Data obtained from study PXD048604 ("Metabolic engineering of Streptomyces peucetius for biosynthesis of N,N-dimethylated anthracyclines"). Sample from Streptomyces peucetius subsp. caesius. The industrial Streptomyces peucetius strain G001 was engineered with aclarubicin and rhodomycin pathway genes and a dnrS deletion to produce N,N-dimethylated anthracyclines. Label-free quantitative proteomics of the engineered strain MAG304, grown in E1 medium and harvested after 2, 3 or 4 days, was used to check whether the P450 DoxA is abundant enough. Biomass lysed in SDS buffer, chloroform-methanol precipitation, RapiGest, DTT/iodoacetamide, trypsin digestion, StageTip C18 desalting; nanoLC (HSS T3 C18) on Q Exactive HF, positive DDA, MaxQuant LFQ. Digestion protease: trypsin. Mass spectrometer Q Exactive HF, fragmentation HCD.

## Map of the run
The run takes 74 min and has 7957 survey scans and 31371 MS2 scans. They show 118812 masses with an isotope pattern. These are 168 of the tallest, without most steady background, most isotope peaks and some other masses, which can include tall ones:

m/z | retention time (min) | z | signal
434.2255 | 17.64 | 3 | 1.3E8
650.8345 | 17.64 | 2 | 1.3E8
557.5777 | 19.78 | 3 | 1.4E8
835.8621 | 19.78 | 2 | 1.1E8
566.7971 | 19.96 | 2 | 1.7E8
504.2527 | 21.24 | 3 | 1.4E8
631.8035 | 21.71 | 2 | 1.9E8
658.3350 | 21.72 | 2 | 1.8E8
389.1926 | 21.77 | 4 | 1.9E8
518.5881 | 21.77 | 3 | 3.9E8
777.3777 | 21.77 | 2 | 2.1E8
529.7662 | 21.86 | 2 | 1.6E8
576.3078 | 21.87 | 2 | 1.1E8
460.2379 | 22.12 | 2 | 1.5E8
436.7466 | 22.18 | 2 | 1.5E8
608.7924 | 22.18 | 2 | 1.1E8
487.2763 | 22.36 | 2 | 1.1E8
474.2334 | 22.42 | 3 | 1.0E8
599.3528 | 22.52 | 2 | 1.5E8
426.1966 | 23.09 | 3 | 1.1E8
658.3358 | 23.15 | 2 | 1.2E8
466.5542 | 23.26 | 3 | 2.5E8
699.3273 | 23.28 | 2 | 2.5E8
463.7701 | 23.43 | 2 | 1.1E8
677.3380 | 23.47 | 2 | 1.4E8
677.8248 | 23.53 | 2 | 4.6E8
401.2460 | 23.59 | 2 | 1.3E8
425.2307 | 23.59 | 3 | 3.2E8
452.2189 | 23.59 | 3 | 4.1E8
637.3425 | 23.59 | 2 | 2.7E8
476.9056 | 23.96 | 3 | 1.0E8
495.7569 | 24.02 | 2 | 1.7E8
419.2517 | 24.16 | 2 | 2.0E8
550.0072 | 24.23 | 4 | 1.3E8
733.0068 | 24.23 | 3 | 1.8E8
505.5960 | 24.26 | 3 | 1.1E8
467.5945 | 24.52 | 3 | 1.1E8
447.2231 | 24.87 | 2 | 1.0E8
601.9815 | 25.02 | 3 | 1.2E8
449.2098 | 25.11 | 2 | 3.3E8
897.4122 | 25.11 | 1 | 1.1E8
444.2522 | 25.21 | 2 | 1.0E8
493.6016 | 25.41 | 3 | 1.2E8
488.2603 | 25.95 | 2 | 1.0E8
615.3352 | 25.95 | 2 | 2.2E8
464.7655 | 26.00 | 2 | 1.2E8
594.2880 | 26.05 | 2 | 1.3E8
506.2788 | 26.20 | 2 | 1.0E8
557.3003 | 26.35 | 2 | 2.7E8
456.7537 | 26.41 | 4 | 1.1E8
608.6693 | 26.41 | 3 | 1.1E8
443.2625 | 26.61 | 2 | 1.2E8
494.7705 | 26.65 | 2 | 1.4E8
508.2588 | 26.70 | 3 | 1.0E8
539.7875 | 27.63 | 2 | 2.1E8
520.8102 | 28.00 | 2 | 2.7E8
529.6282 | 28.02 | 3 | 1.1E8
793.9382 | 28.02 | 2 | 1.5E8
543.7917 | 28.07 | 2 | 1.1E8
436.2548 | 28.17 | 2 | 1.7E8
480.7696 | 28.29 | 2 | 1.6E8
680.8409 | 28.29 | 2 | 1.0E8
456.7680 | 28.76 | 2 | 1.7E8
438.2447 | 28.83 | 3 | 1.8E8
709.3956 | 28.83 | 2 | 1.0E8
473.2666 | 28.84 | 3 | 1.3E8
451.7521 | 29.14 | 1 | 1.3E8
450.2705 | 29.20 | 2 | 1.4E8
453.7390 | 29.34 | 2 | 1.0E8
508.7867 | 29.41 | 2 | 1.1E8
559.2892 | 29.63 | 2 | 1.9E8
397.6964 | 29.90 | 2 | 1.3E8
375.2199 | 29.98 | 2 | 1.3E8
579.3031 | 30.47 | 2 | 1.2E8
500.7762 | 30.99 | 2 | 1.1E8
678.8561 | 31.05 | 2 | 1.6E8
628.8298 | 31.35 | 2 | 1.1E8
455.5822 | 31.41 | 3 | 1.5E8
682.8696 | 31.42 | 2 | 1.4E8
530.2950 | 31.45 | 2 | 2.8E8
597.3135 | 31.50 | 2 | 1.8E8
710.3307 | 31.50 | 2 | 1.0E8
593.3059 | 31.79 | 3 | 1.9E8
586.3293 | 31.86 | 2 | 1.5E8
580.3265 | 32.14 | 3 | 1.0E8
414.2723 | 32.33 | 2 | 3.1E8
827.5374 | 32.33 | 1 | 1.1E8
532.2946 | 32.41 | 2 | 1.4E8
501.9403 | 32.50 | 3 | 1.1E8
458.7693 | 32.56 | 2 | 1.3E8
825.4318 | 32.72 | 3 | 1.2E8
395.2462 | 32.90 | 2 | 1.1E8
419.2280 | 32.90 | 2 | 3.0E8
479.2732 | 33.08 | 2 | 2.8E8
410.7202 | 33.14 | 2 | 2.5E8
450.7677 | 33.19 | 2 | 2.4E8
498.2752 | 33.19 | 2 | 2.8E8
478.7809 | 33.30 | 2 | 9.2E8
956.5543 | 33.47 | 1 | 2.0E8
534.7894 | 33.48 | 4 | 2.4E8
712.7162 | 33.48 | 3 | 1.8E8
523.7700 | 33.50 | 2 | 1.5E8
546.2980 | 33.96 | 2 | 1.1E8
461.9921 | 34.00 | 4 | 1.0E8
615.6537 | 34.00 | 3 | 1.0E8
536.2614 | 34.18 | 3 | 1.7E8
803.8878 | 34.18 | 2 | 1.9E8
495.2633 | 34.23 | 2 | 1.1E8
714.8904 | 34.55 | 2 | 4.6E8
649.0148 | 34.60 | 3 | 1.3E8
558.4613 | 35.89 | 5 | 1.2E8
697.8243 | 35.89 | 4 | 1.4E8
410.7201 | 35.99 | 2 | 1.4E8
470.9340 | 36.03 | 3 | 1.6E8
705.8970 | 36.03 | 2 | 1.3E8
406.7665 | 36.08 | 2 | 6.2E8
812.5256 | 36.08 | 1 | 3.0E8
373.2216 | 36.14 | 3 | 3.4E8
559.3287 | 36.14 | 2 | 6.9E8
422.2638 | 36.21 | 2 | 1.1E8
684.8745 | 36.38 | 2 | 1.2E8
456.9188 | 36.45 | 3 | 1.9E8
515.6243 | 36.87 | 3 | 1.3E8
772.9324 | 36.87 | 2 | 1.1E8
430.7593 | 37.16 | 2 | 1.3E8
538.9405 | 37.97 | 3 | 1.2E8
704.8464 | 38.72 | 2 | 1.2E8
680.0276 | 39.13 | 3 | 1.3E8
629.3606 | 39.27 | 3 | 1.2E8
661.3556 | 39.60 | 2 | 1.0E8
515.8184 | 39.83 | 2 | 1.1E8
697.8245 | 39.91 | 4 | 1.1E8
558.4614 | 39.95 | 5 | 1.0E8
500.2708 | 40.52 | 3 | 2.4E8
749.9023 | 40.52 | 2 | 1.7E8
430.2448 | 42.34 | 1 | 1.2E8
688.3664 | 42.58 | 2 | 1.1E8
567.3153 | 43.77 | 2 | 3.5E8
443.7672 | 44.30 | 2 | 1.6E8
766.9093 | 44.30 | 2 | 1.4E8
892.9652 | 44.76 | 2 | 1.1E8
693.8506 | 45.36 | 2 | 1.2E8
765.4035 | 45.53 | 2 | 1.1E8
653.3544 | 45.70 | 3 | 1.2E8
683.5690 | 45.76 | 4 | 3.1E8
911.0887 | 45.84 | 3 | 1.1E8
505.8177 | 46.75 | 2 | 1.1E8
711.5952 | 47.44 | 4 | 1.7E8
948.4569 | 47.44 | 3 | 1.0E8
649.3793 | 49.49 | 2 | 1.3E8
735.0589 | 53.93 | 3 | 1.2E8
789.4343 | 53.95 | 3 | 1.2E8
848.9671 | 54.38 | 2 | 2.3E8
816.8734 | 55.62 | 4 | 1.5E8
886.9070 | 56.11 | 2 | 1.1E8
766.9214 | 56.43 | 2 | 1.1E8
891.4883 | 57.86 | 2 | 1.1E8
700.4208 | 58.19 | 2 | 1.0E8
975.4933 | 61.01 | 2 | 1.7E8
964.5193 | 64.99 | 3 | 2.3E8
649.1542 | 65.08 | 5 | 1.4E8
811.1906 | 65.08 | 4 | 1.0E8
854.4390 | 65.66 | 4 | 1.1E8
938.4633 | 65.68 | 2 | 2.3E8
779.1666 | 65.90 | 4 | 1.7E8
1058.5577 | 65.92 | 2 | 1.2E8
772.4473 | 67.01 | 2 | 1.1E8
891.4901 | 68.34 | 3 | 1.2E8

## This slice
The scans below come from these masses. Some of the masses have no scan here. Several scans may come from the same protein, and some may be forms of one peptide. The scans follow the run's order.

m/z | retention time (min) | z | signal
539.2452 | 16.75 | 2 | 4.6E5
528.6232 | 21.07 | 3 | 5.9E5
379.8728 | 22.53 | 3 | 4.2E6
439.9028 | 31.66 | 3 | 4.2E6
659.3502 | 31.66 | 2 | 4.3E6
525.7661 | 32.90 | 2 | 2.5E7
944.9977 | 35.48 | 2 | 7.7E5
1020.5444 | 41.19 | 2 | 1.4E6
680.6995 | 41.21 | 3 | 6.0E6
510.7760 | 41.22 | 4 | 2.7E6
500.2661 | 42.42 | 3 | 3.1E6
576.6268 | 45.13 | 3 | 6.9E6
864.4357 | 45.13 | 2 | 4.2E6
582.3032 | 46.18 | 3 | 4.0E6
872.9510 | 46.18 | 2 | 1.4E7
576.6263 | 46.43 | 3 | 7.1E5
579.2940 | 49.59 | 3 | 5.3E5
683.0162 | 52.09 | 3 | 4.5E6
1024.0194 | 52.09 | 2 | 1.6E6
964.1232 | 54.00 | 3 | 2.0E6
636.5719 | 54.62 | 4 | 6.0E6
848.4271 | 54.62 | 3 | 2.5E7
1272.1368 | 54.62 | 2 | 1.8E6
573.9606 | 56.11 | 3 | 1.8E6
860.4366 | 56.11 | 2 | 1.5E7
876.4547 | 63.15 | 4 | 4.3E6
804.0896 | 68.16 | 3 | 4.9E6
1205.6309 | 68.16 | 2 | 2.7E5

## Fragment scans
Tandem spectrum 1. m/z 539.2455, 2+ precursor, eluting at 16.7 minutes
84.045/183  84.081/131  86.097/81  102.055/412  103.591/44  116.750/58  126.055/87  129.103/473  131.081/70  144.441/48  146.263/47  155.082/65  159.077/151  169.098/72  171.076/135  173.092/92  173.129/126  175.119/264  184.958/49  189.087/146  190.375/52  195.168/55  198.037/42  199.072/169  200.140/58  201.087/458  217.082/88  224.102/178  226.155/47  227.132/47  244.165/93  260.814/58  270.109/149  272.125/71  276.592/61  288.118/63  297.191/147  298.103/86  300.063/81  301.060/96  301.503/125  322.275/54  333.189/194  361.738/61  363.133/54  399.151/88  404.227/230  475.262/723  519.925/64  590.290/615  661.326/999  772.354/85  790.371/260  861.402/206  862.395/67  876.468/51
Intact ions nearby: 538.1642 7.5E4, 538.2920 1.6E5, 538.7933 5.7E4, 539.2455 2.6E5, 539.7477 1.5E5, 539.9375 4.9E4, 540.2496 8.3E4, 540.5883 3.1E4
Match: ESAEADAASAR
Assignment confidence: 0.99
Labelled peaks: 661.33 [y7] | 475.26 [y5] | 590.29 [y6] | 201.09 [int AE] | 102.06 [a1] | 175.12 [y1] | 790.37 [y8] | 404.23 [y4] | 861.40 [y9] | 333.19 [y3] | 84.05 [imm E-H2O] | 199.07 [b2-H2O] | 159.08 [int SA] | 270.11 [b3-H2O] | 189.09 [a2] | 173.09 [int AE-CO] | 399.15 [b4-H2O] | 217.08 [b2] | 772.35 [y8-H2O] | 272.13 [int AEA] | 131.08 [int SA-CO] | 288.12 [b3]

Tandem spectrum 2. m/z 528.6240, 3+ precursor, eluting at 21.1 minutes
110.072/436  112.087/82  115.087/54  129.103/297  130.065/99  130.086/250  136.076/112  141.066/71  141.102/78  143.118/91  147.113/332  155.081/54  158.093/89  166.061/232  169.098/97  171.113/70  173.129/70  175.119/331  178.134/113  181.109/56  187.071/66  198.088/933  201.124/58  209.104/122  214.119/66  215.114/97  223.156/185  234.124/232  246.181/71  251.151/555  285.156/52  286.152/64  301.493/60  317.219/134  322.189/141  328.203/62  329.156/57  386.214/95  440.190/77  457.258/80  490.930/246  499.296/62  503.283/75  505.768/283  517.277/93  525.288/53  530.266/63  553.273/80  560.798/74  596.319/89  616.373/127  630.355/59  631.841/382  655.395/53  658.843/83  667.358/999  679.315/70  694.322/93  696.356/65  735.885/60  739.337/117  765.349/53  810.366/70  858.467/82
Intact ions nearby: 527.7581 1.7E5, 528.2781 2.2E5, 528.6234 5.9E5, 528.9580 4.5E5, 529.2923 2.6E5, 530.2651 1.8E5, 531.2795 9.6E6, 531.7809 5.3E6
Match: LHAAAAAAHDRLPGGR
Assignment confidence: 0.99
Labelled peaks: 667.36 [y14++] | 251.15 [b2] | 110.07 [imm H] | 631.84 [y13++] | 175.12 [y1] | 223.16 [a2] | 322.19 [b3] | 209.10 [int HA] | 215.11 [y2-NH3] | 386.21 [y4] | 158.09 [y1-NH3] | 596.32 [y12++] | 658.84 [y14-NH3++] | 112.09 [imm R-NH3] | 560.80 [y11++] | 214.12 [int AAA] | 696.36 [b15-H2O++] | 328.20 [y6++] | 499.30 [y5] | 735.89 [y15++] | 181.11 [int HA-CO] | 155.08 [int PG] | 525.29 [y10++] | 655.40 [y6] | 285.16 [int AAAA]

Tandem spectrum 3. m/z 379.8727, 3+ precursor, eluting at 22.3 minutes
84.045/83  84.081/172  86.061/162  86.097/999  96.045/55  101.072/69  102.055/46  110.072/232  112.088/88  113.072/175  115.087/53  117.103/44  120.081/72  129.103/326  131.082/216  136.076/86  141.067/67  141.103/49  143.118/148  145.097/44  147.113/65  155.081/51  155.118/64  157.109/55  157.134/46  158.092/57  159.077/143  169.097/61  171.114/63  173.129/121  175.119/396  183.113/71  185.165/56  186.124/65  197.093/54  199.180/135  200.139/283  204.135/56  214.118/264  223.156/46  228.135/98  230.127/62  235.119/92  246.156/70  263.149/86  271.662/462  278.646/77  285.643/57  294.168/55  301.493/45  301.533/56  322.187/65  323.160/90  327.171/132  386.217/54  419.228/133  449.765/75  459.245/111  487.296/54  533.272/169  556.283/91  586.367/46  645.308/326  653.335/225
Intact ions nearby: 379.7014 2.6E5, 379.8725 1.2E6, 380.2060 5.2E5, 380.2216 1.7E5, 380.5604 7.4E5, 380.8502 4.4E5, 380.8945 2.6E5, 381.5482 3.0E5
Match: GTVNLPH[+57.0215]GTGK
Assignment confidence: 0.35
Labelled peaks: 86.10 [imm L/I] | 129.10 [y1-H2O] | 110.07 [imm H] | 653.34 [y6] | 131.08 [a2] | 84.08 [imm K-NH3] | 159.08 [b2] | 327.17 [y6++] | 556.28 [y5] | 278.65 [y5++] | 141.07 [b2-H2O] | 186.12 [y2-H2O] | 147.11 [y1] | 204.14 [y2]

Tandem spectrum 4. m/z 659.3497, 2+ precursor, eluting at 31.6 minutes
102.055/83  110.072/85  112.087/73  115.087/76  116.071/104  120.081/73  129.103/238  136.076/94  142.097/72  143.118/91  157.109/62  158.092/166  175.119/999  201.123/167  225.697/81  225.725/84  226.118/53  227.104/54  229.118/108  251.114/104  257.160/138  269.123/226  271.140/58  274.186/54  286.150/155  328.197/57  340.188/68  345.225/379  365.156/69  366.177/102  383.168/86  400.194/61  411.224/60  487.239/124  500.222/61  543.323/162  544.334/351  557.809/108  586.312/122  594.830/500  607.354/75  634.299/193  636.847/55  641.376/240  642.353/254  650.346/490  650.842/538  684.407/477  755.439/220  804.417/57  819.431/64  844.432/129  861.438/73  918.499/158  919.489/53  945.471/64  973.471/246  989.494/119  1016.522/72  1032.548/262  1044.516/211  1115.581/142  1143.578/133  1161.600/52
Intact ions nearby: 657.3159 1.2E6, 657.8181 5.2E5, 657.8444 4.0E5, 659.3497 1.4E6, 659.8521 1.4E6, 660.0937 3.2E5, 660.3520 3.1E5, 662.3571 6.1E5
Match: ERNYAPLEAVR
Assignment confidence: 0.99
Labelled peaks: 175.12 [y1] | 650.84 [p-NH3++] | 594.83 [y10++] | 650.35 [p-H2O++] | 684.41 [y6] | 345.23 [y3] | 1032.55 [y9] | 973.47 [b8] | 269.12 [b2-NH3] | 755.44 [y7] | 1044.52 [b9] | 634.30 [b5] | 158.09 [y1-NH3] | 918.50 [y8] | 286.15 [b2] | 1115.58 [a10] | 257.16 [y2-NH3] | 1143.58 [b10] | 844.43 [b7] | 487.24 [b8++] | 586.31 [y10-NH3++] | 366.18 [b6++] | 136.08 [imm Y] | 383.17 [b3-NH3] | 102.06 [a1] | 112.09 [imm R-NH3] | 1016.52 [a9] | 340.19 [int PLE] | 157.11 [y1-H2O] | 400.19 [b3] | 411.22 [int APLE] | 328.20 [y3-NH3] | 274.19 [y2]

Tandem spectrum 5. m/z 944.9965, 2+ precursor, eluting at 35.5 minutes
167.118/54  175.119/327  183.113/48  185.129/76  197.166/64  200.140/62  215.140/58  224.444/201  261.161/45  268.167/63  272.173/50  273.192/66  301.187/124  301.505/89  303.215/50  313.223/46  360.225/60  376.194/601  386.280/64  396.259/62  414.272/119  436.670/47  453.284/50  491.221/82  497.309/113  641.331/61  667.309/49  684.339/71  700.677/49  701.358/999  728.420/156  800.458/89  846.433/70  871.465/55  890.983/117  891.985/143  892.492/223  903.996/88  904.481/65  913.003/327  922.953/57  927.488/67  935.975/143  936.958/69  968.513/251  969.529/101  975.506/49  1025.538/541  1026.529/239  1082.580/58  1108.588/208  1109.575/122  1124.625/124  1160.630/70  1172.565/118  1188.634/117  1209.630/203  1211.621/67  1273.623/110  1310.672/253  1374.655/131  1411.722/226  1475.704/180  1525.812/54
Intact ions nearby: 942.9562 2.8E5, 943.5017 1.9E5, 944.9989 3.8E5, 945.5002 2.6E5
Match: KATLTTTM[+15.9949]GPGIPLDSNR
Assignment confidence: 0.99
Labelled peaks: 701.36 [y6] | 376.19 [y3] | 1025.54 [y10] | 175.12 [y1] | 1310.67 [y13-CH4SO] | 968.51 [y9] | 1411.72 [y14-CH4SO] | 1209.63 [y12-CH4SO] | 1124.63 [b12-CH4SO] | 301.19 [b3] | 414.27 [b4] | 1172.57 [y11] | 1188.63 [b12] | 497.31 [b5-H2O] | 1273.62 [y12] | 491.22 [y4] | 684.34 [y6-NH3] | 846.43 [b8-H2O] | 1160.63 [a12] | 273.19 [a3] | 386.28 [a4] | 268.17 [int PGI] | 200.14 [b2] | 396.26 [b4-H2O] | 215.14 [int TL] | 871.47 [y8] | 183.11 [b2-NH3]

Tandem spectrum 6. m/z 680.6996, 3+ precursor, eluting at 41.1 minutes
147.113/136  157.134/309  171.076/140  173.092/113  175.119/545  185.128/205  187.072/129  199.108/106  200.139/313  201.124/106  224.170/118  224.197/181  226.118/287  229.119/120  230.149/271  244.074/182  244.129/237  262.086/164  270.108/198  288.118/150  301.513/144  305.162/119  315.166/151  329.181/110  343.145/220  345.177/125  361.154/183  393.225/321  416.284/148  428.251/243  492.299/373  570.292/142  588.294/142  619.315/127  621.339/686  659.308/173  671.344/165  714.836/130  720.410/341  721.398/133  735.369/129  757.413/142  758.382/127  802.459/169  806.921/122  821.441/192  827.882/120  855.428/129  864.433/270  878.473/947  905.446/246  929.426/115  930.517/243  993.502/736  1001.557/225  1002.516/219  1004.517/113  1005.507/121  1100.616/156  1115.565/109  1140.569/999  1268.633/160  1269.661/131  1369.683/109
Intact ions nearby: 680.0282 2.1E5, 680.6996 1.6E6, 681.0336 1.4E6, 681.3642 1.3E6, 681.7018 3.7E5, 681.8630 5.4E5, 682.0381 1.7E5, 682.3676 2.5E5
Match: LAKDTAATKFDGTVEVAFR
Assignment confidence: 0.99
Labelled peaks: 1140.57 [y10] | 878.47 [y8] | 993.50 [y9] | 621.34 [y5] | 175.12 [y1] | 720.41 [y6] | 393.23 [y3] | 200.14 [int AK] | 157.13 [a2] | 230.15 [int TK] | 864.43 [y16++] | 428.25 [b4] | 244.13 [int KD] | 185.13 [b2] | 270.11 [int DTA-H2O] | 315.17 [int AKD] | 288.12 [int DTA] | 855.43 [y16-H2O++] | 345.18 [int KDT] | 806.92 [y15++] | 229.12 [int VE] | 305.16 [y2-NH3] | 173.09 [int TA] | 201.12 [int TV]

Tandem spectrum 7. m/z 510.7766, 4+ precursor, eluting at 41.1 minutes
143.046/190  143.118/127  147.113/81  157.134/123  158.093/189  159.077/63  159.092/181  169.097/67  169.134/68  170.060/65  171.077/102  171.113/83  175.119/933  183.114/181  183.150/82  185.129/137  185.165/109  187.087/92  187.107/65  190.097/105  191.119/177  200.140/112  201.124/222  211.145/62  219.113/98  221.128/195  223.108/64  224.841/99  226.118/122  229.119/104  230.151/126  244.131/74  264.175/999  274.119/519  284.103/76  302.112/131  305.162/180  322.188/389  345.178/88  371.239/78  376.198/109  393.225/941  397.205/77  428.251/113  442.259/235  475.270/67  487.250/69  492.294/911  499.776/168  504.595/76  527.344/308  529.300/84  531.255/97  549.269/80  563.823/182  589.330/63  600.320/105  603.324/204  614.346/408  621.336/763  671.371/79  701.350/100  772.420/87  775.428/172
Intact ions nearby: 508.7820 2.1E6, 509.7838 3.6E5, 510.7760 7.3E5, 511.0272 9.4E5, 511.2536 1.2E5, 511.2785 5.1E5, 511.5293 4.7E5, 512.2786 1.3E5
Same neutral mass as scan 6, at another charge and at about the same time. Shared peaks include scan 6's b2, b4, y1, y3 and y5.
Match: LAKDTAATKFDGTVEVAFR
Assignment confidence: 0.99
Labelled peaks: 393.23 [y3] | 175.12 [y1] | 492.29 [y4] | 621.34 [y5] | 322.19 [y2] | 201.12 [int TV] | 603.32 [y5-H2O] | 158.09 [y1-NH3] | 183.11 [int TV-H2O] | 305.16 [y2-NH3] | 191.12 [int AF-CO] | 185.13 [b2] | 143.12 [int VA-CO] | 230.15 [int TK] | 157.13 [a2] | 428.25 [b4] | 200.14 [int AK] | 376.20 [y3-NH3] | 229.12 [int VE] | 219.11 [int AF] | 345.18 [int KDT] | 772.42 [b8] | 529.30 [b5] | 171.11 [int VA] | 671.37 [b7] | 244.13 [int KD] | 475.27 [y4-NH3] | 159.08 [int GT]

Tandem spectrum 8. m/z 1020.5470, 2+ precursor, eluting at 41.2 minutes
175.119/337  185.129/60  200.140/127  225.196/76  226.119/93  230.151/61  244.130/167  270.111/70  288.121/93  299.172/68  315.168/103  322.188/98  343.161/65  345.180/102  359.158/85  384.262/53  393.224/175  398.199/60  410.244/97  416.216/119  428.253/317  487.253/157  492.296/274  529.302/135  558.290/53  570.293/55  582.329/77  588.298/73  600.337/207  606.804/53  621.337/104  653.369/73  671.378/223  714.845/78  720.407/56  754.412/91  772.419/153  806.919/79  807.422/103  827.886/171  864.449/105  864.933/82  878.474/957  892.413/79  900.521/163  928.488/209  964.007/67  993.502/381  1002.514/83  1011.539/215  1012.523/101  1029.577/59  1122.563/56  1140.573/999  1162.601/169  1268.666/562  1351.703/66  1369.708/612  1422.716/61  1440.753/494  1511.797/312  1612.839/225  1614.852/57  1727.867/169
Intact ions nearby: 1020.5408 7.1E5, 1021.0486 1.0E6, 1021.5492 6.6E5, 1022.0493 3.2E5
The same neutral mass as scan 7, in a different charge state and at about the same time. Recurring here: scan 7's b5, b7, b8, y1, y2, y3, y4 and y5.
Match: LAKDTAATKFDGTVEVAFR
Assignment confidence: 0.99
Labelled peaks: 1140.57 [y10] | 878.47 [y8] | 1369.71 [y12] | 1268.67 [y11] | 1440.75 [y13] | 993.50 [y9] | 175.12 [y1] | 428.25 [b4] | 1511.80 [y14] | 492.30 [y4] | 1612.84 [y15] | 671.38 [b7] | 1011.54 [p-H2O++] | 928.49 [y17++] | 600.34 [b6] | 393.22 [y3] | 1727.87 [y16] | 1162.60 [b11] | 244.13 [int KD] | 900.52 [b9] | 772.42 [b8] | 529.30 [b5] | 200.14 [int AK] | 416.22 [int AKDT] | 864.45 [y16++] | 621.34 [y5] | 315.17 [int AKD] | 807.42 [y15++ isotope] | 345.18 [int KDT] | 322.19 [y2] | 410.24 [b4-H2O] | 288.12 [int DTA] | 754.41 [b8-H2O] | 359.16 [int DTAA] | 806.92 [y15++] | 582.33 [b6-H2O] | 653.37 [b7-H2O] | 270.11 [int DTA-H2O] | 964.01 [y18++] | 1351.70 [y12-H2O] | 230.15 [int TK] | 185.13 [b2] | 1029.58 [b10-H2O] | 1122.56 [y10-H2O] | 720.41 [y6]

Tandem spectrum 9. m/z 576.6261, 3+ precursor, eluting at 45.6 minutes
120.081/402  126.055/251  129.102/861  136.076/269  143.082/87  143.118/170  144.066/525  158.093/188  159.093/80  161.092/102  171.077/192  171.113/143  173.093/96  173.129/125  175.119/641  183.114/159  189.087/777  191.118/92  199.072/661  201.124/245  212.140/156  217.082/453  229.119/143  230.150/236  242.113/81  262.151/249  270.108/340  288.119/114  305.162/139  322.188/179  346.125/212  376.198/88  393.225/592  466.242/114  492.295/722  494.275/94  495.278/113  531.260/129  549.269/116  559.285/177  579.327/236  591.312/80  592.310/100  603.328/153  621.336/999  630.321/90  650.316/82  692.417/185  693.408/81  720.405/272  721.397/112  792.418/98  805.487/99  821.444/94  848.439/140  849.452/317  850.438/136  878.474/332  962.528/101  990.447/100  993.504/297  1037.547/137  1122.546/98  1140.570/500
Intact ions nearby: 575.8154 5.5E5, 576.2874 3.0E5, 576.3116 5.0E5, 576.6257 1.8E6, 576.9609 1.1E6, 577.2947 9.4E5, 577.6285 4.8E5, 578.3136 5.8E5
Compared with scan 6, this peptide measures about 312.22 Da lighter. Shared peaks include that scan's y1, y3, y5, y6, y8, y9 and y10.
Match: DTAATKFDGTVEVAFR
Assignment confidence: 0.99
Labelled peaks: 621.34 [y5] | 189.09 [a2] | 492.30 [y4] | 199.07 [b2-H2O] | 175.12 [y1] | 393.23 [y3] | 1140.57 [y10] | 217.08 [b2] | 120.08 [imm F] | 270.11 [b3-H2O] | 878.47 [y8] | 993.50 [y9] | 720.41 [y6] | 201.12 [int TV] | 230.15 [int TK] | 158.09 [y1-NH3] | 322.19 [y2] | 143.12 [int VA-CO] | 183.11 [int TV-H2O] | 212.14 [int TK-H2O] | 603.33 [y5-H2O] | 171.11 [int VA] | 229.12 [int VE] | 305.16 [y2-NH3] | 173.13 [int TV-CO] | 288.12 [b3] | 990.45 [b10-H2O] | 173.09 [int TA] | 376.20 [y3-NH3] | 143.08 [int AA]

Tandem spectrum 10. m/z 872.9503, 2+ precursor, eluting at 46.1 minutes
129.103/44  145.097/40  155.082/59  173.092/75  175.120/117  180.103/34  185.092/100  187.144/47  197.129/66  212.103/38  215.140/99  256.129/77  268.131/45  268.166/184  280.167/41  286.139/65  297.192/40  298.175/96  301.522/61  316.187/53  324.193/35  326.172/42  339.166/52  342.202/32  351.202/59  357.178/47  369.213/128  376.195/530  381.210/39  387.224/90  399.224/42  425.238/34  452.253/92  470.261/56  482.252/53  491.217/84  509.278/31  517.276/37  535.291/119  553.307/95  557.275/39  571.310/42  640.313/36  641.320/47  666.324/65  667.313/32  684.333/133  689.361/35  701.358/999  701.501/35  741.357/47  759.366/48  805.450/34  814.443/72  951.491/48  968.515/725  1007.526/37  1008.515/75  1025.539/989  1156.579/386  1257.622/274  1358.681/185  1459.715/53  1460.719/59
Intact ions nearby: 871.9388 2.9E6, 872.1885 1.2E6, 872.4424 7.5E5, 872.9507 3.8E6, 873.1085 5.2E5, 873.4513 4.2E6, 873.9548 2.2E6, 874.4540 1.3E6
Compared with scan 5, this peptide measures about 144.09 Da lighter. Recurring here: scan 5's y1, y3, y4, y6, y9 and y10.
Match: ATLTTTMGPGIPLDSNR
Assignment confidence: 0.99
Labelled peaks: 701.36 [y6] | 1025.54 [y10] | 968.52 [y9] | 376.20 [y3] | 1156.58 [y11] | 1257.62 [y12] | 1358.68 [y13] | 268.17 [b3-H2O] | 684.33 [y6-NH3] | 369.21 [b4-H2O] | 175.12 [y1] | 215.14 [int TL] | 298.18 [int TLT-H2O] | 387.22 [b4] | 491.22 [y4] | 1008.52 [y10-NH3] | 173.09 [b2] | 814.44 [y7] | 197.13 [int TL-H2O] | 1460.72 [y14 isotope] | 155.08 [b2-H2O] | 470.26 [b5-H2O] | 1459.72 [y14] | 316.19 [int TLT] | 759.37 [b8-H2O] | 951.49 [y9-NH3] | 187.14 [int TL-CO] | 326.17 [int PLD] | 571.31 [b6-H2O] | 145.10 [a2] | 212.10 [int GPG] | 1007.53 [y10-H2O]

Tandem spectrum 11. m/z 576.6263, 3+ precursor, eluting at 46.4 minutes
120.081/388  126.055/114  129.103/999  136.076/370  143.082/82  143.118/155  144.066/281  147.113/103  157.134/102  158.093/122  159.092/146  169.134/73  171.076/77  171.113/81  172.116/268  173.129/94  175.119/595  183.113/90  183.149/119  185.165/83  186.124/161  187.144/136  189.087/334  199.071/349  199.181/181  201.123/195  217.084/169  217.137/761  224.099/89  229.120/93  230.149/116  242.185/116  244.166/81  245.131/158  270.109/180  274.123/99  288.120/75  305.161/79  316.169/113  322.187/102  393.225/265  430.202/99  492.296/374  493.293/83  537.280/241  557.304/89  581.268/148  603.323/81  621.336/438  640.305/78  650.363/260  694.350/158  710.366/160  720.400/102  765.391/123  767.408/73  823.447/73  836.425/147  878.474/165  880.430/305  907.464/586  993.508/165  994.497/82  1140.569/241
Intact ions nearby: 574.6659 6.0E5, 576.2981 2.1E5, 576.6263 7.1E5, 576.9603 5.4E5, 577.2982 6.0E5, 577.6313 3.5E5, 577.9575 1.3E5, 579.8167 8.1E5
Same precursor as scan 9. The peaks in common include that scan's y2, y3, y4, y5, y6, y8, y9 and y10.
Match: DTAATKFDGTVEVAFR
Assignment confidence: 0.99
Labelled peaks: 175.12 [y1] | 621.34 [y5] | 120.08 [imm F] | 492.30 [y4] | 199.07 [b2-H2O] | 189.09 [a2] | 393.23 [y3] | 1140.57 [y10] | 270.11 [b3-H2O] | 217.08 [b2] | 993.51 [y9] | 878.47 [y8] | 158.09 [y1-NH3] | 322.19 [y2] | 720.40 [y6] | 603.32 [y5-H2O] | 305.16 [y2-NH3] | 288.12 [b3]

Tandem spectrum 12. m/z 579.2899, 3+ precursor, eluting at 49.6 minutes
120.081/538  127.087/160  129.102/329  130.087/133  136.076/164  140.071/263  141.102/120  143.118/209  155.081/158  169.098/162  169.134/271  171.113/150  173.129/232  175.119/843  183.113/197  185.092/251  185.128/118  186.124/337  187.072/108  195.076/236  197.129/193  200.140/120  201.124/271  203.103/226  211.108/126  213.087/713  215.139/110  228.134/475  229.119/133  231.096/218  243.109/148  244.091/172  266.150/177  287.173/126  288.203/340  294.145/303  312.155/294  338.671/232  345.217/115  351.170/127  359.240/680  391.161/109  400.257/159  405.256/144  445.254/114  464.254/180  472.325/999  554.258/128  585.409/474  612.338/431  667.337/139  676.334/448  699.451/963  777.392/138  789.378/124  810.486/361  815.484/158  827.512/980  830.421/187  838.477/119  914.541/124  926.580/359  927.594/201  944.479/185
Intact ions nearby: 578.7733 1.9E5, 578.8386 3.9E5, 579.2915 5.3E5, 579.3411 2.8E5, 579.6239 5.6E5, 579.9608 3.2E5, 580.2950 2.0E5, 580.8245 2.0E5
Match: LNEFDAVVATPDLM[+15.9949]GK
Assignment confidence: 0.90
Labelled peaks: 120.08 [imm F] | 228.13 [b2] | 676.33 [y6] | 612.34 [y6-CH4SO] | 186.12 [y2-H2O] | 129.10 [y1-H2O] | 338.67 [y6++] | 464.25 [y4] | 400.26 [y4-CH4SO] | 130.09 [y1-NH3] | 351.17 [y3] | 287.17 [y3-CH4SO] | 211.11 [b2-NH3] | 789.38 [b7] | 200.14 [a2]
Apparently also in the isolation window: ETVQNILALR [z=2] - 175.12 [y1] | 231.10 [b2] | 288.20 [y2] | 359.24 [y3] | 472.33 [y4] | 585.41 [y5] | 699.45 [y6] | 827.51 [y7] | 926.58 [y8]

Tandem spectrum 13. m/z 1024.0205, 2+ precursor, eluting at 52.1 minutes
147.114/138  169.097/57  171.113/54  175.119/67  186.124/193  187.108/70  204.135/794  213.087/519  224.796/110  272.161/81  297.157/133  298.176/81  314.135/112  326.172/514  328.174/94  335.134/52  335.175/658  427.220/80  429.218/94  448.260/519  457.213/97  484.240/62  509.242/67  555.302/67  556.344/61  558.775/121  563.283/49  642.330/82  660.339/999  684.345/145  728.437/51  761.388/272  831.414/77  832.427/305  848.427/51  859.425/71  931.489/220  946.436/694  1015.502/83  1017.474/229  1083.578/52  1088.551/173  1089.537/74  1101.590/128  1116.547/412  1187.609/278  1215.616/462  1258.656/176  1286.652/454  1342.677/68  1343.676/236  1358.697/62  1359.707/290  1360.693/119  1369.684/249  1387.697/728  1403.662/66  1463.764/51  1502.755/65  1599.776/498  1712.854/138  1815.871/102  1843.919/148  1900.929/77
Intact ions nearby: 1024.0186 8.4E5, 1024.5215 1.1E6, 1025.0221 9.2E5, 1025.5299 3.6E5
Match: GNRLNEFDAVVATPDLMGK
Assignment confidence: 0.99
Labelled peaks: 660.34 [y6] | 204.14 [y2] | 1387.70 [b13] | 946.44 [b8] | 335.18 [y3] | 213.09 [int PD] | 448.26 [y4] | 326.17 [int PDL] | 1599.78 [b15] | 1215.62 [b11] | 1286.65 [b12] | 1116.55 [b10] | 832.43 [y8] | 1359.71 [a13] | 761.39 [y7] | 1369.68 [b13-H2O] | 1017.47 [b9] | 931.49 [y9] | 186.12 [y2-H2O] | 1258.66 [a12] | 1088.55 [a10] | 1843.92 [b17] | 684.35 [b6] | 1712.85 [b16] | 147.11 [y1] | 1101.59 [y11] | 558.78 [b10++] | 314.14 [int TPD] | 457.21 [int PDLM] | 328.17 [b3] | 1015.50 [p-NH3++] | 642.33 [y6-H2O] | 272.16 [int VAT] | 427.22 [int TPDL] | 1900.93 [b18] | 831.41 [b7] | 187.11 [y2-NH3] | 555.30 [b5] | 509.24 [b9++] | 171.11 [int AV] | 1083.58 [y11-H2O] | 848.43 [b16-NH3++] | 563.28 [y5]

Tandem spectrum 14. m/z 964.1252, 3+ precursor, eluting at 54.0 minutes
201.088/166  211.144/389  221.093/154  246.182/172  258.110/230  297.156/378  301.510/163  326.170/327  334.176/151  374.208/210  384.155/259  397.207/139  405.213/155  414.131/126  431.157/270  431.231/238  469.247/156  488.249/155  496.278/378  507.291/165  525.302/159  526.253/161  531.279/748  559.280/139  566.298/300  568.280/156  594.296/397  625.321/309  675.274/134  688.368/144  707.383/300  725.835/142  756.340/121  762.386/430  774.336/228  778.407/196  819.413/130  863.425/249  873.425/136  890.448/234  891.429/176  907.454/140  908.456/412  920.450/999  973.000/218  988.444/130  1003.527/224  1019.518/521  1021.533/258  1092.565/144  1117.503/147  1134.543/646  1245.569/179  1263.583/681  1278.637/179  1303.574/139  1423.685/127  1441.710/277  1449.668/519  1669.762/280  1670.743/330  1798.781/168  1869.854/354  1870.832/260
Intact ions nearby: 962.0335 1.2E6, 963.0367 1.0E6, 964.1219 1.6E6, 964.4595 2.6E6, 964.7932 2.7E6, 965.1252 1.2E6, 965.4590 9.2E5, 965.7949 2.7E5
Match: no peptide assigned

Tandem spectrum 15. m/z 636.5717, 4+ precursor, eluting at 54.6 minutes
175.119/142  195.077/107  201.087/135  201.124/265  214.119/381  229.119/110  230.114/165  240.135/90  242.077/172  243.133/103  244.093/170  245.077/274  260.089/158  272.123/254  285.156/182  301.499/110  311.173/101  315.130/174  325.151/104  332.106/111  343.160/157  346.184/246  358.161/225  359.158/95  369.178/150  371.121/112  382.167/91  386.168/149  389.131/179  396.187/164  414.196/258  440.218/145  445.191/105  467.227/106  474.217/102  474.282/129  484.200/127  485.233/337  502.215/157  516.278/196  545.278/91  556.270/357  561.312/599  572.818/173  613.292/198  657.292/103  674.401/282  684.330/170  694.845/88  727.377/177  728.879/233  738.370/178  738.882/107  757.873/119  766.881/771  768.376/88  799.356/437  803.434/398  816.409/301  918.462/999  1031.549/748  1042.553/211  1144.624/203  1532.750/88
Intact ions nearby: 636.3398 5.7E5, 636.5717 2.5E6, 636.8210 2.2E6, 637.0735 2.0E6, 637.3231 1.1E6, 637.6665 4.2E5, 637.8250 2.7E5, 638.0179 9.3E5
Match: AAAAEAAGADIVGSDELIDEISKGNR
Assignment confidence: 0.99
Labelled peaks: 918.46 [y8] | 766.88 [y14++] | 1031.55 [y9] | 561.31 [y5] | 799.36 [b10] | 803.43 [y7] | 214.12 [b3] | 556.27 [b7] | 485.23 [b6] | 816.41 [y15++] | 674.40 [y6] | 245.08 [int DE] | 201.12 [int IS] | 414.20 [b5] | 272.12 [int AAE] | 346.18 [y3] | 358.16 [int DEL] | 1144.62 [y10] | 613.29 [b8] | 516.28 [y9++] | 285.16 [b4] | 389.13 [int GSDE] | 738.37 [y13++] | 315.13 [int AGAD] | 572.82 [y10++] | 242.08 [int GSD-H2O] | 684.33 [b9] | 244.09 [int GAD] | 396.19 [b5-H2O] | 260.09 [int GSD] | 343.16 [int AAAE] | 175.12 [y1] | 201.09 [int AE] | 474.28 [y4] | 757.87 [y14-H2O++] | 332.11 [int SDE] | 229.12 [int DI] | 467.23 [b6-H2O] | 445.19 [int SDEL] | 243.13 [int EL] | 359.16 [int VGSD] | 1532.75 [y14] | 694.85 [y12++]

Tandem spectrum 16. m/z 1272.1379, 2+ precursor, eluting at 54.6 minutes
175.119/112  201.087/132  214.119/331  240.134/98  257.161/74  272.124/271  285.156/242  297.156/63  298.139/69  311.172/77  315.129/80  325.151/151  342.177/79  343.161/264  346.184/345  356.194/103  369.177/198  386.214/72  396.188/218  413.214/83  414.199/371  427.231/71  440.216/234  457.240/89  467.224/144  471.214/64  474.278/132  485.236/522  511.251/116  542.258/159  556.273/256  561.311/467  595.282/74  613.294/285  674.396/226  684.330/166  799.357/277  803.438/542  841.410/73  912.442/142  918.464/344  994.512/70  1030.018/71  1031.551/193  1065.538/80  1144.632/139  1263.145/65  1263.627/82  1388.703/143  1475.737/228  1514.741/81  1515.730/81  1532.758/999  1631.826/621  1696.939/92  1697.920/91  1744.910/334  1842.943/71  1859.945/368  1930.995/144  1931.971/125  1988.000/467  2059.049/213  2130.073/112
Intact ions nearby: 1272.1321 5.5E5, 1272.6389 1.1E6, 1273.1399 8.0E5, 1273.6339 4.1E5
The same neutral mass as scan 15, at another charge and at about the same time. Shared peaks include scan 15's y4, y5, y6, y7, y8, y9, y10 and y14.
Match: AAAAEAAGADIVGSDELIDEISKGNR
Assignment confidence: 0.99
Labelled peaks: 1532.76 [y14] | 1631.83 [y15] | 803.44 [y7] | 485.24 [b6] | 561.31 [y5] | 1988.00 [y19] | 414.20 [b5] | 1859.95 [y17] | 346.18 [y3] | 918.46 [y8] | 1744.91 [y16] | 214.12 [b3] | 613.29 [b8] | 799.36 [b10] | 272.12 [int AAE] | 343.16 [int AAAE] | 556.27 [b7] | 285.16 [b4] | 1475.74 [y13] | 674.40 [y6] | 396.19 [b5-H2O] | 2059.05 [y20] | 1031.55 [y9] | 684.33 [b9] | 467.22 [b6-H2O] | 1388.70 [y12] | 912.44 [b11] | 1144.63 [y10] | 474.28 [y4] | 201.09 [int AE] | 175.12 [y1] | 2130.07 [y21] | 457.24 [a6] | 1263.63 [p-NH3++] | 1515.73 [y14-NH3] | 1514.74 [y14-H2O] | 315.13 [int AGAD] | 1065.54 [y21++] | 257.16 [a4] | 595.28 [b8-H2O] | 1030.02 [y20++]

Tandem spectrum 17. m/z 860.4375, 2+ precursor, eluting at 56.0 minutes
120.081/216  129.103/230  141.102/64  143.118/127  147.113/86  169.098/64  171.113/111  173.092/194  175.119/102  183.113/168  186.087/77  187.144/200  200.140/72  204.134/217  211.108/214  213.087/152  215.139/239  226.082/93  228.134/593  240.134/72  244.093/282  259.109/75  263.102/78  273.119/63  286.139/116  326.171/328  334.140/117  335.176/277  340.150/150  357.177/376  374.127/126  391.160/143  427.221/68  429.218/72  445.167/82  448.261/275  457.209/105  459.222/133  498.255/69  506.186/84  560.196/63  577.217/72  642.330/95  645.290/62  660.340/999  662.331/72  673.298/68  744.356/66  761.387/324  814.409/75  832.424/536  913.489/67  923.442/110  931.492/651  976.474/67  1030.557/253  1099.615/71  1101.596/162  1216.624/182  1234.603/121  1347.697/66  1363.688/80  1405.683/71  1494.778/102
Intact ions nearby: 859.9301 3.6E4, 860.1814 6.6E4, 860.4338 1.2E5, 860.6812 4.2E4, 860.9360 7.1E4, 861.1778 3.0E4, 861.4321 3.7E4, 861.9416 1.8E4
Against scan 12, the neutral mass is about 15.99 Da lighter. Shared peaks include scan 12's b2. Moved by the same mass: that scan's y3 to 335.18, y4 to 448.26, y6 to 660.34.
Match: LNEFDAVVATPDLMGK
Assignment confidence: 0.99
Labelled peaks: 660.34 [y6] | 931.49 [y9] | 228.13 [b2] | 832.42 [y8] | 357.18 [b3] | 326.17 [int PDL] | 761.39 [y7] | 244.09 [int NE] | 335.18 [y3] | 448.26 [y4] | 1030.56 [y10] | 129.10 [y1-H2O] | 204.13 [y2] | 120.08 [imm F] | 211.11 [b2-NH3] | 173.09 [int AT] | 1216.62 [y12] | 1101.60 [y11] | 213.09 [int PD] | 340.15 [b3-NH3] | 391.16 [int NEF] | 143.12 [int AV-CO] | 334.14 [int FDA] | 286.14 [int DAV] | 171.11 [int AV] | 457.21 [int PDLM] | 642.33 [y6-H2O] | 226.08 [int NE-H2O] | 147.11 [y1] | 506.19 [int NEFD] | 1363.69 [y13] | 263.10 [int FD] | 814.41 [y8-H2O] | 200.14 [a2] | 427.22 [int TPDL] | 913.49 [y9-H2O] | 744.36 [y7-NH3]

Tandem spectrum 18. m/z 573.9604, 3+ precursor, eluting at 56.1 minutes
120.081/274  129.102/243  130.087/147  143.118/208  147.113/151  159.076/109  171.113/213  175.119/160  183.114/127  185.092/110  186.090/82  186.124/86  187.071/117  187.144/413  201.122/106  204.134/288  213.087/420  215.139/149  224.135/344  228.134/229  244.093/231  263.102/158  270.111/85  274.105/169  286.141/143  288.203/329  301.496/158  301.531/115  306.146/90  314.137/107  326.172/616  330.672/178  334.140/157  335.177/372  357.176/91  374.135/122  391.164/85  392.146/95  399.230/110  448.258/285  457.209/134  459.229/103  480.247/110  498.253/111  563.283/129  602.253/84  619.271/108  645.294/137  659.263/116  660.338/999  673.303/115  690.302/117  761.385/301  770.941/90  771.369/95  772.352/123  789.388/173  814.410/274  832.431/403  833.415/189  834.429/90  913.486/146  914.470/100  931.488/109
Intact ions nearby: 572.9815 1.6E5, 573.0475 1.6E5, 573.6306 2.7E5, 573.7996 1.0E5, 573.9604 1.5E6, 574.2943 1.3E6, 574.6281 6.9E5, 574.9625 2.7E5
Same neutral mass as scan 17, at another charge and at about the same time. Recurring here: that scan's y1, y2, y3, y4, y6, y7, y8 and y9.
Match: LNEFDAVVATPDLMGK
Assignment confidence: 0.99
Labelled peaks: 660.34 [y6] | 326.17 [int PDL] | 213.09 [int PD] | 832.43 [y8] | 335.18 [y3] | 761.39 [y7] | 204.13 [y2] | 448.26 [y4] | 120.08 [imm F] | 814.41 [y8-H2O] | 129.10 [y1-H2O] | 244.09 [int NE] | 228.13 [b2] | 171.11 [int AV] | 143.12 [int AV-CO] | 330.67 [y6++] | 263.10 [int FD] | 334.14 [int FDA] | 147.11 [y1] | 130.09 [y1-NH3] | 913.49 [y9-H2O] | 286.14 [int DAV] | 457.21 [int PDLM] | 563.28 [y5] | 772.35 [b7-NH3] | 374.14 [int EFD-H2O] | 187.07 [int DA] | 690.30 [b6] | 498.25 [y14+++] | 185.09 [int PD-CO] | 159.08 [int DA-CO] | 931.49 [y9] | 619.27 [b5] | 914.47 [y9-NH3] | 392.15 [int EFD] | 771.37 [b7-H2O] | 357.18 [b3] | 186.12 [y2-H2O] | 391.16 [int NEF] | 602.25 [b5-NH3]

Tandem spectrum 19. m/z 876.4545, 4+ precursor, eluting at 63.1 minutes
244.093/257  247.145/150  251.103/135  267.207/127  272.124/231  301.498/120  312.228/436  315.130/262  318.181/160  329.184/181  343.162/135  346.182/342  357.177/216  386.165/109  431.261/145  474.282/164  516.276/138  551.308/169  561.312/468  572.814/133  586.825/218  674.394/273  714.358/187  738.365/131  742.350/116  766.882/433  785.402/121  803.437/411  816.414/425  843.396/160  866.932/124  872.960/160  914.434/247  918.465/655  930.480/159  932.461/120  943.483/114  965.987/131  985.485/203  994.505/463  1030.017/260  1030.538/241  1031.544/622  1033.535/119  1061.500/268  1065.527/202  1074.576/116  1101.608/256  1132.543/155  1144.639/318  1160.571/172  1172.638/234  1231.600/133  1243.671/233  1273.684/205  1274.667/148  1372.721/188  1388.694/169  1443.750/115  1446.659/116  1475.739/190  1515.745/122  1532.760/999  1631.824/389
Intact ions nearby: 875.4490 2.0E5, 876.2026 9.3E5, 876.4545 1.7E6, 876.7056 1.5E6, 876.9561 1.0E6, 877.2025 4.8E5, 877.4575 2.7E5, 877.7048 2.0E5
Match: VLVFATGDRAAAAEAAGADIVGSDELIDEISKGNR at M+1
Assignment confidence: 0.99
Labelled peaks: 1532.76 [y14] | 918.47 [y8] | 1031.54 [y9] | 561.31 [y5] | 994.51 [y19++] | 312.23 [b3] | 766.88 [y14++] | 816.41 [y15++] | 803.44 [b8] | 1631.82 [y15] | 346.18 [y3] | 1144.64 [y10] | 674.39 [y6] | 315.13 [int AGAD] | 1030.02 [y20++] | 244.09 [int GAD] | 1101.61 [b11] | 1172.64 [b12] | 1243.67 [b13] | 272.12 [int AAE] | 586.83 [b12++] | 357.18 [int GADI] | 1273.68 [y11] | 985.49 [y19-H2O++] | 1065.53 [y21++] | 1475.74 [y13] | 1372.72 [b14] | 329.18 [y6-NH3++] | 1388.69 [y12] | 551.31 [b11++] | 474.28 [y4] | 872.96 [y16++] | 318.18 [int VFA] | 930.48 [y17++] | 247.15 [int VF] | 516.28 [y9++] | 343.16 [int AAAE] | 572.81 [y10++] | 738.37 [y13++] | 965.99 [y18++] | 1515.75 [y14-NH3] | 1443.75 [b15]

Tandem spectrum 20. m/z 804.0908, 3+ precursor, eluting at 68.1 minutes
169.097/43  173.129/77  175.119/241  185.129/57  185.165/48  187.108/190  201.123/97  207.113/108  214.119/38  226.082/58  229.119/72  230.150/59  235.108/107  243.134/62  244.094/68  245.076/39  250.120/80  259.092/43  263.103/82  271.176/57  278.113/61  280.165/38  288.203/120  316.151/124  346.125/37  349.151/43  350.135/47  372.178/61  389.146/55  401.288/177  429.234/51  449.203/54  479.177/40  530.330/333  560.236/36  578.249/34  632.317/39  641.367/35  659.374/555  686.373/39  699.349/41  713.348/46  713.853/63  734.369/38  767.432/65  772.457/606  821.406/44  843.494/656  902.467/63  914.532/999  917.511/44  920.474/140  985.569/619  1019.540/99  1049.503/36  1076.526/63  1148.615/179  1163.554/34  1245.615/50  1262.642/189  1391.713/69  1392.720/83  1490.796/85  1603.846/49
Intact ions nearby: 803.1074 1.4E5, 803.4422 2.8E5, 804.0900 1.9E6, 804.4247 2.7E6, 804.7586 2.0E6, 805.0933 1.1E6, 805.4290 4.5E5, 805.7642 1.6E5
Match: VSFDETKLVENYAAALEEILR
Assignment confidence: 0.99
Labelled peaks: 914.53 [y8] | 843.49 [y7] | 985.57 [y9] | 772.46 [y6] | 659.37 [y5] | 530.33 [y4] | 175.12 [y1] | 187.11 [b2] | 401.29 [y3] | 920.47 [b8] | 288.20 [y2] | 207.11 [int SF-CO] | 235.11 [int SF] | 1019.54 [b9] | 201.12 [int VE-CO] | 1490.80 [y13] | 1392.72 [y12 isotope] | 263.10 [int FD] | 250.12 [int NY-CO] | 229.12 [int VE] | 1391.71 [y12] | 244.09 [int EN] | 902.47 [b8-H2O] | 713.85 [b12++ isotope] | 243.13 [int LE] | 372.18 [int LEE] | 278.11 [int NY] | 230.15 [int TK] | 226.08 [int EN-H2O] | 185.13 [int AL] | 271.18 [y2-NH3] | 449.20 [b4] | 350.14 [int SFD] | 713.35 [b12++] | 169.10 [b2-H2O] | 349.15 [int NYA] | 259.09 [int EE] | 479.18 [int SFDE] | 245.08 [int DE] | 214.12 [int AAA] | 346.13 [int DET] | 560.24 [b5-H2O] | 641.37 [y5-H2O] | 578.25 [b5]

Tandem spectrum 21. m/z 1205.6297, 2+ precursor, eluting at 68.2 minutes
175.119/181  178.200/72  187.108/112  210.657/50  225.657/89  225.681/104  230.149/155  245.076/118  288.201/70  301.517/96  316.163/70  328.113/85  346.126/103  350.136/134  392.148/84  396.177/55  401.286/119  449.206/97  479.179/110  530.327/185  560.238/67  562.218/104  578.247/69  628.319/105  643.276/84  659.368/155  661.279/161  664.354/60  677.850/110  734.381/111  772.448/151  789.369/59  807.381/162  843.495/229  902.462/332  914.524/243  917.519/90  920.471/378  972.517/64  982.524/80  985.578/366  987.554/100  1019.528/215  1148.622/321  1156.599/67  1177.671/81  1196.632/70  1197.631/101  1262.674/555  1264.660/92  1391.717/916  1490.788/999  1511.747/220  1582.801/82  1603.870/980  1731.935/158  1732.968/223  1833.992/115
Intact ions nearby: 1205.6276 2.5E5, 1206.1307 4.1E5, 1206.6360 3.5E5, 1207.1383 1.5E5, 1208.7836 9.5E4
Same neutral mass as scan 20, in a different charge state and at about the same time. Shared peaks include scan 20's y4, y5, y6, y7, y8, y9, y12 and y13.
Match: VSFDETKLVENYAAALEEILR
Assignment confidence: 0.99
Labelled peaks: 1490.79 [y13] | 1603.87 [y14] | 1391.72 [y12] | 1262.67 [y11] | 920.47 [b8] | 985.58 [y9] | 902.46 [b8-H2O] | 1148.62 [y10] | 914.52 [y8] | 843.50 [y7] | 1019.53 [b9] | 530.33 [y4] | 175.12 [y1] | 807.38 [b7] | 661.28 [b6-H2O] | 1731.94 [y15] | 659.37 [y5] | 230.15 [int TK] | 772.45 [y6] | 350.14 [int SFD] | 401.29 [y3] | 245.08 [int DE] | 187.11 [b2] | 479.18 [int SFDE] | 346.13 [int DET] | 449.21 [b4] | 328.11 [int DET-H2O] | 392.15 [int FDE] | 1196.63 [p-H2O++] | 316.16 [b3-H2O] | 288.20 [y2] | 578.25 [b5] | 560.24 [b5-H2O] | 972.52 [y17-H2O++] | 789.37 [b7-H2O]

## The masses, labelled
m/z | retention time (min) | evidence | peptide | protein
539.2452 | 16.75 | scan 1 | ESAEADAASAR | -
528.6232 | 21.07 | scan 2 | LHAAAAAAHDRLPGGR | UL36 very large tegument protein (A0ABY6IGW0)
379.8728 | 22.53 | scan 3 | GTVNLPH[+57.0215]GTGK (only a guess) | rplA, if the peptide is right
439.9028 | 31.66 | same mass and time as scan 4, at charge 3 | ERNYAPLEAVR | rplA
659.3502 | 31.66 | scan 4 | ERNYAPLEAVR | rplA
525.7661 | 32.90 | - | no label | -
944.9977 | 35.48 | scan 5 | KATLTTTM[+15.9949]GPGIPLDSNR | rplA
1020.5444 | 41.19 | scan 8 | LAKDTAATKFDGTVEVAFR | rplA
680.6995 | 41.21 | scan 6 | LAKDTAATKFDGTVEVAFR | rplA
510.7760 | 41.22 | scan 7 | LAKDTAATKFDGTVEVAFR | rplA
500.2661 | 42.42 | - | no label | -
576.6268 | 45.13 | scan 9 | DTAATKFDGTVEVAFR | rplA
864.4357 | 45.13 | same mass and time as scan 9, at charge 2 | DTAATKFDGTVEVAFR | rplA
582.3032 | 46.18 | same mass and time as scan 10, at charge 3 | ATLTTTMGPGIPLDSNR | rplA
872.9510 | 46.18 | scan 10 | ATLTTTMGPGIPLDSNR | rplA
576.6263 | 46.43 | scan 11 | DTAATKFDGTVEVAFR | rplA
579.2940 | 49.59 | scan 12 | LNEFDAVVATPDLM[+15.9949]GK | rplA
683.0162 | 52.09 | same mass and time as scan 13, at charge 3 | GNRLNEFDAVVATPDLMGK | rplA
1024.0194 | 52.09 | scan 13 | GNRLNEFDAVVATPDLMGK | rplA
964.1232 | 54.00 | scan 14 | no label | -
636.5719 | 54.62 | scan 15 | AAAAEAAGADIVGSDELIDEISKGNR | rplA
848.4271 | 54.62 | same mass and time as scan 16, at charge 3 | AAAAEAAGADIVGSDELIDEISKGNR | rplA
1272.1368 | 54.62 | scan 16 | AAAAEAAGADIVGSDELIDEISKGNR | rplA
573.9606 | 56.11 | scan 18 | LNEFDAVVATPDLMGK | rplA
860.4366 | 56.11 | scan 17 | LNEFDAVVATPDLMGK | rplA
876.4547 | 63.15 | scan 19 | VLVFATGDRAAAAEAAGADIVGSDELIDEISKGNR at M+1 | rplA
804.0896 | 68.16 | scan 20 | VSFDETKLVENYAAALEEILR | rplA
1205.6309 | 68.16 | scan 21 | VSFDETKLVENYAAALEEILR | rplA

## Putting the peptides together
- Scans 4, 5, 6, 7, 8, 9, 10, 11, 12, 13, 15, 16, 17, 18, 19, 20 and 21: 10 peptides of Large ribosomal subunit protein uL1 (rplA, A0ABY6I9X2). These scans cover residues 17-46, 74-124, 179-199 and 212-229 of its 242 residues. Scan 3 may belong here too.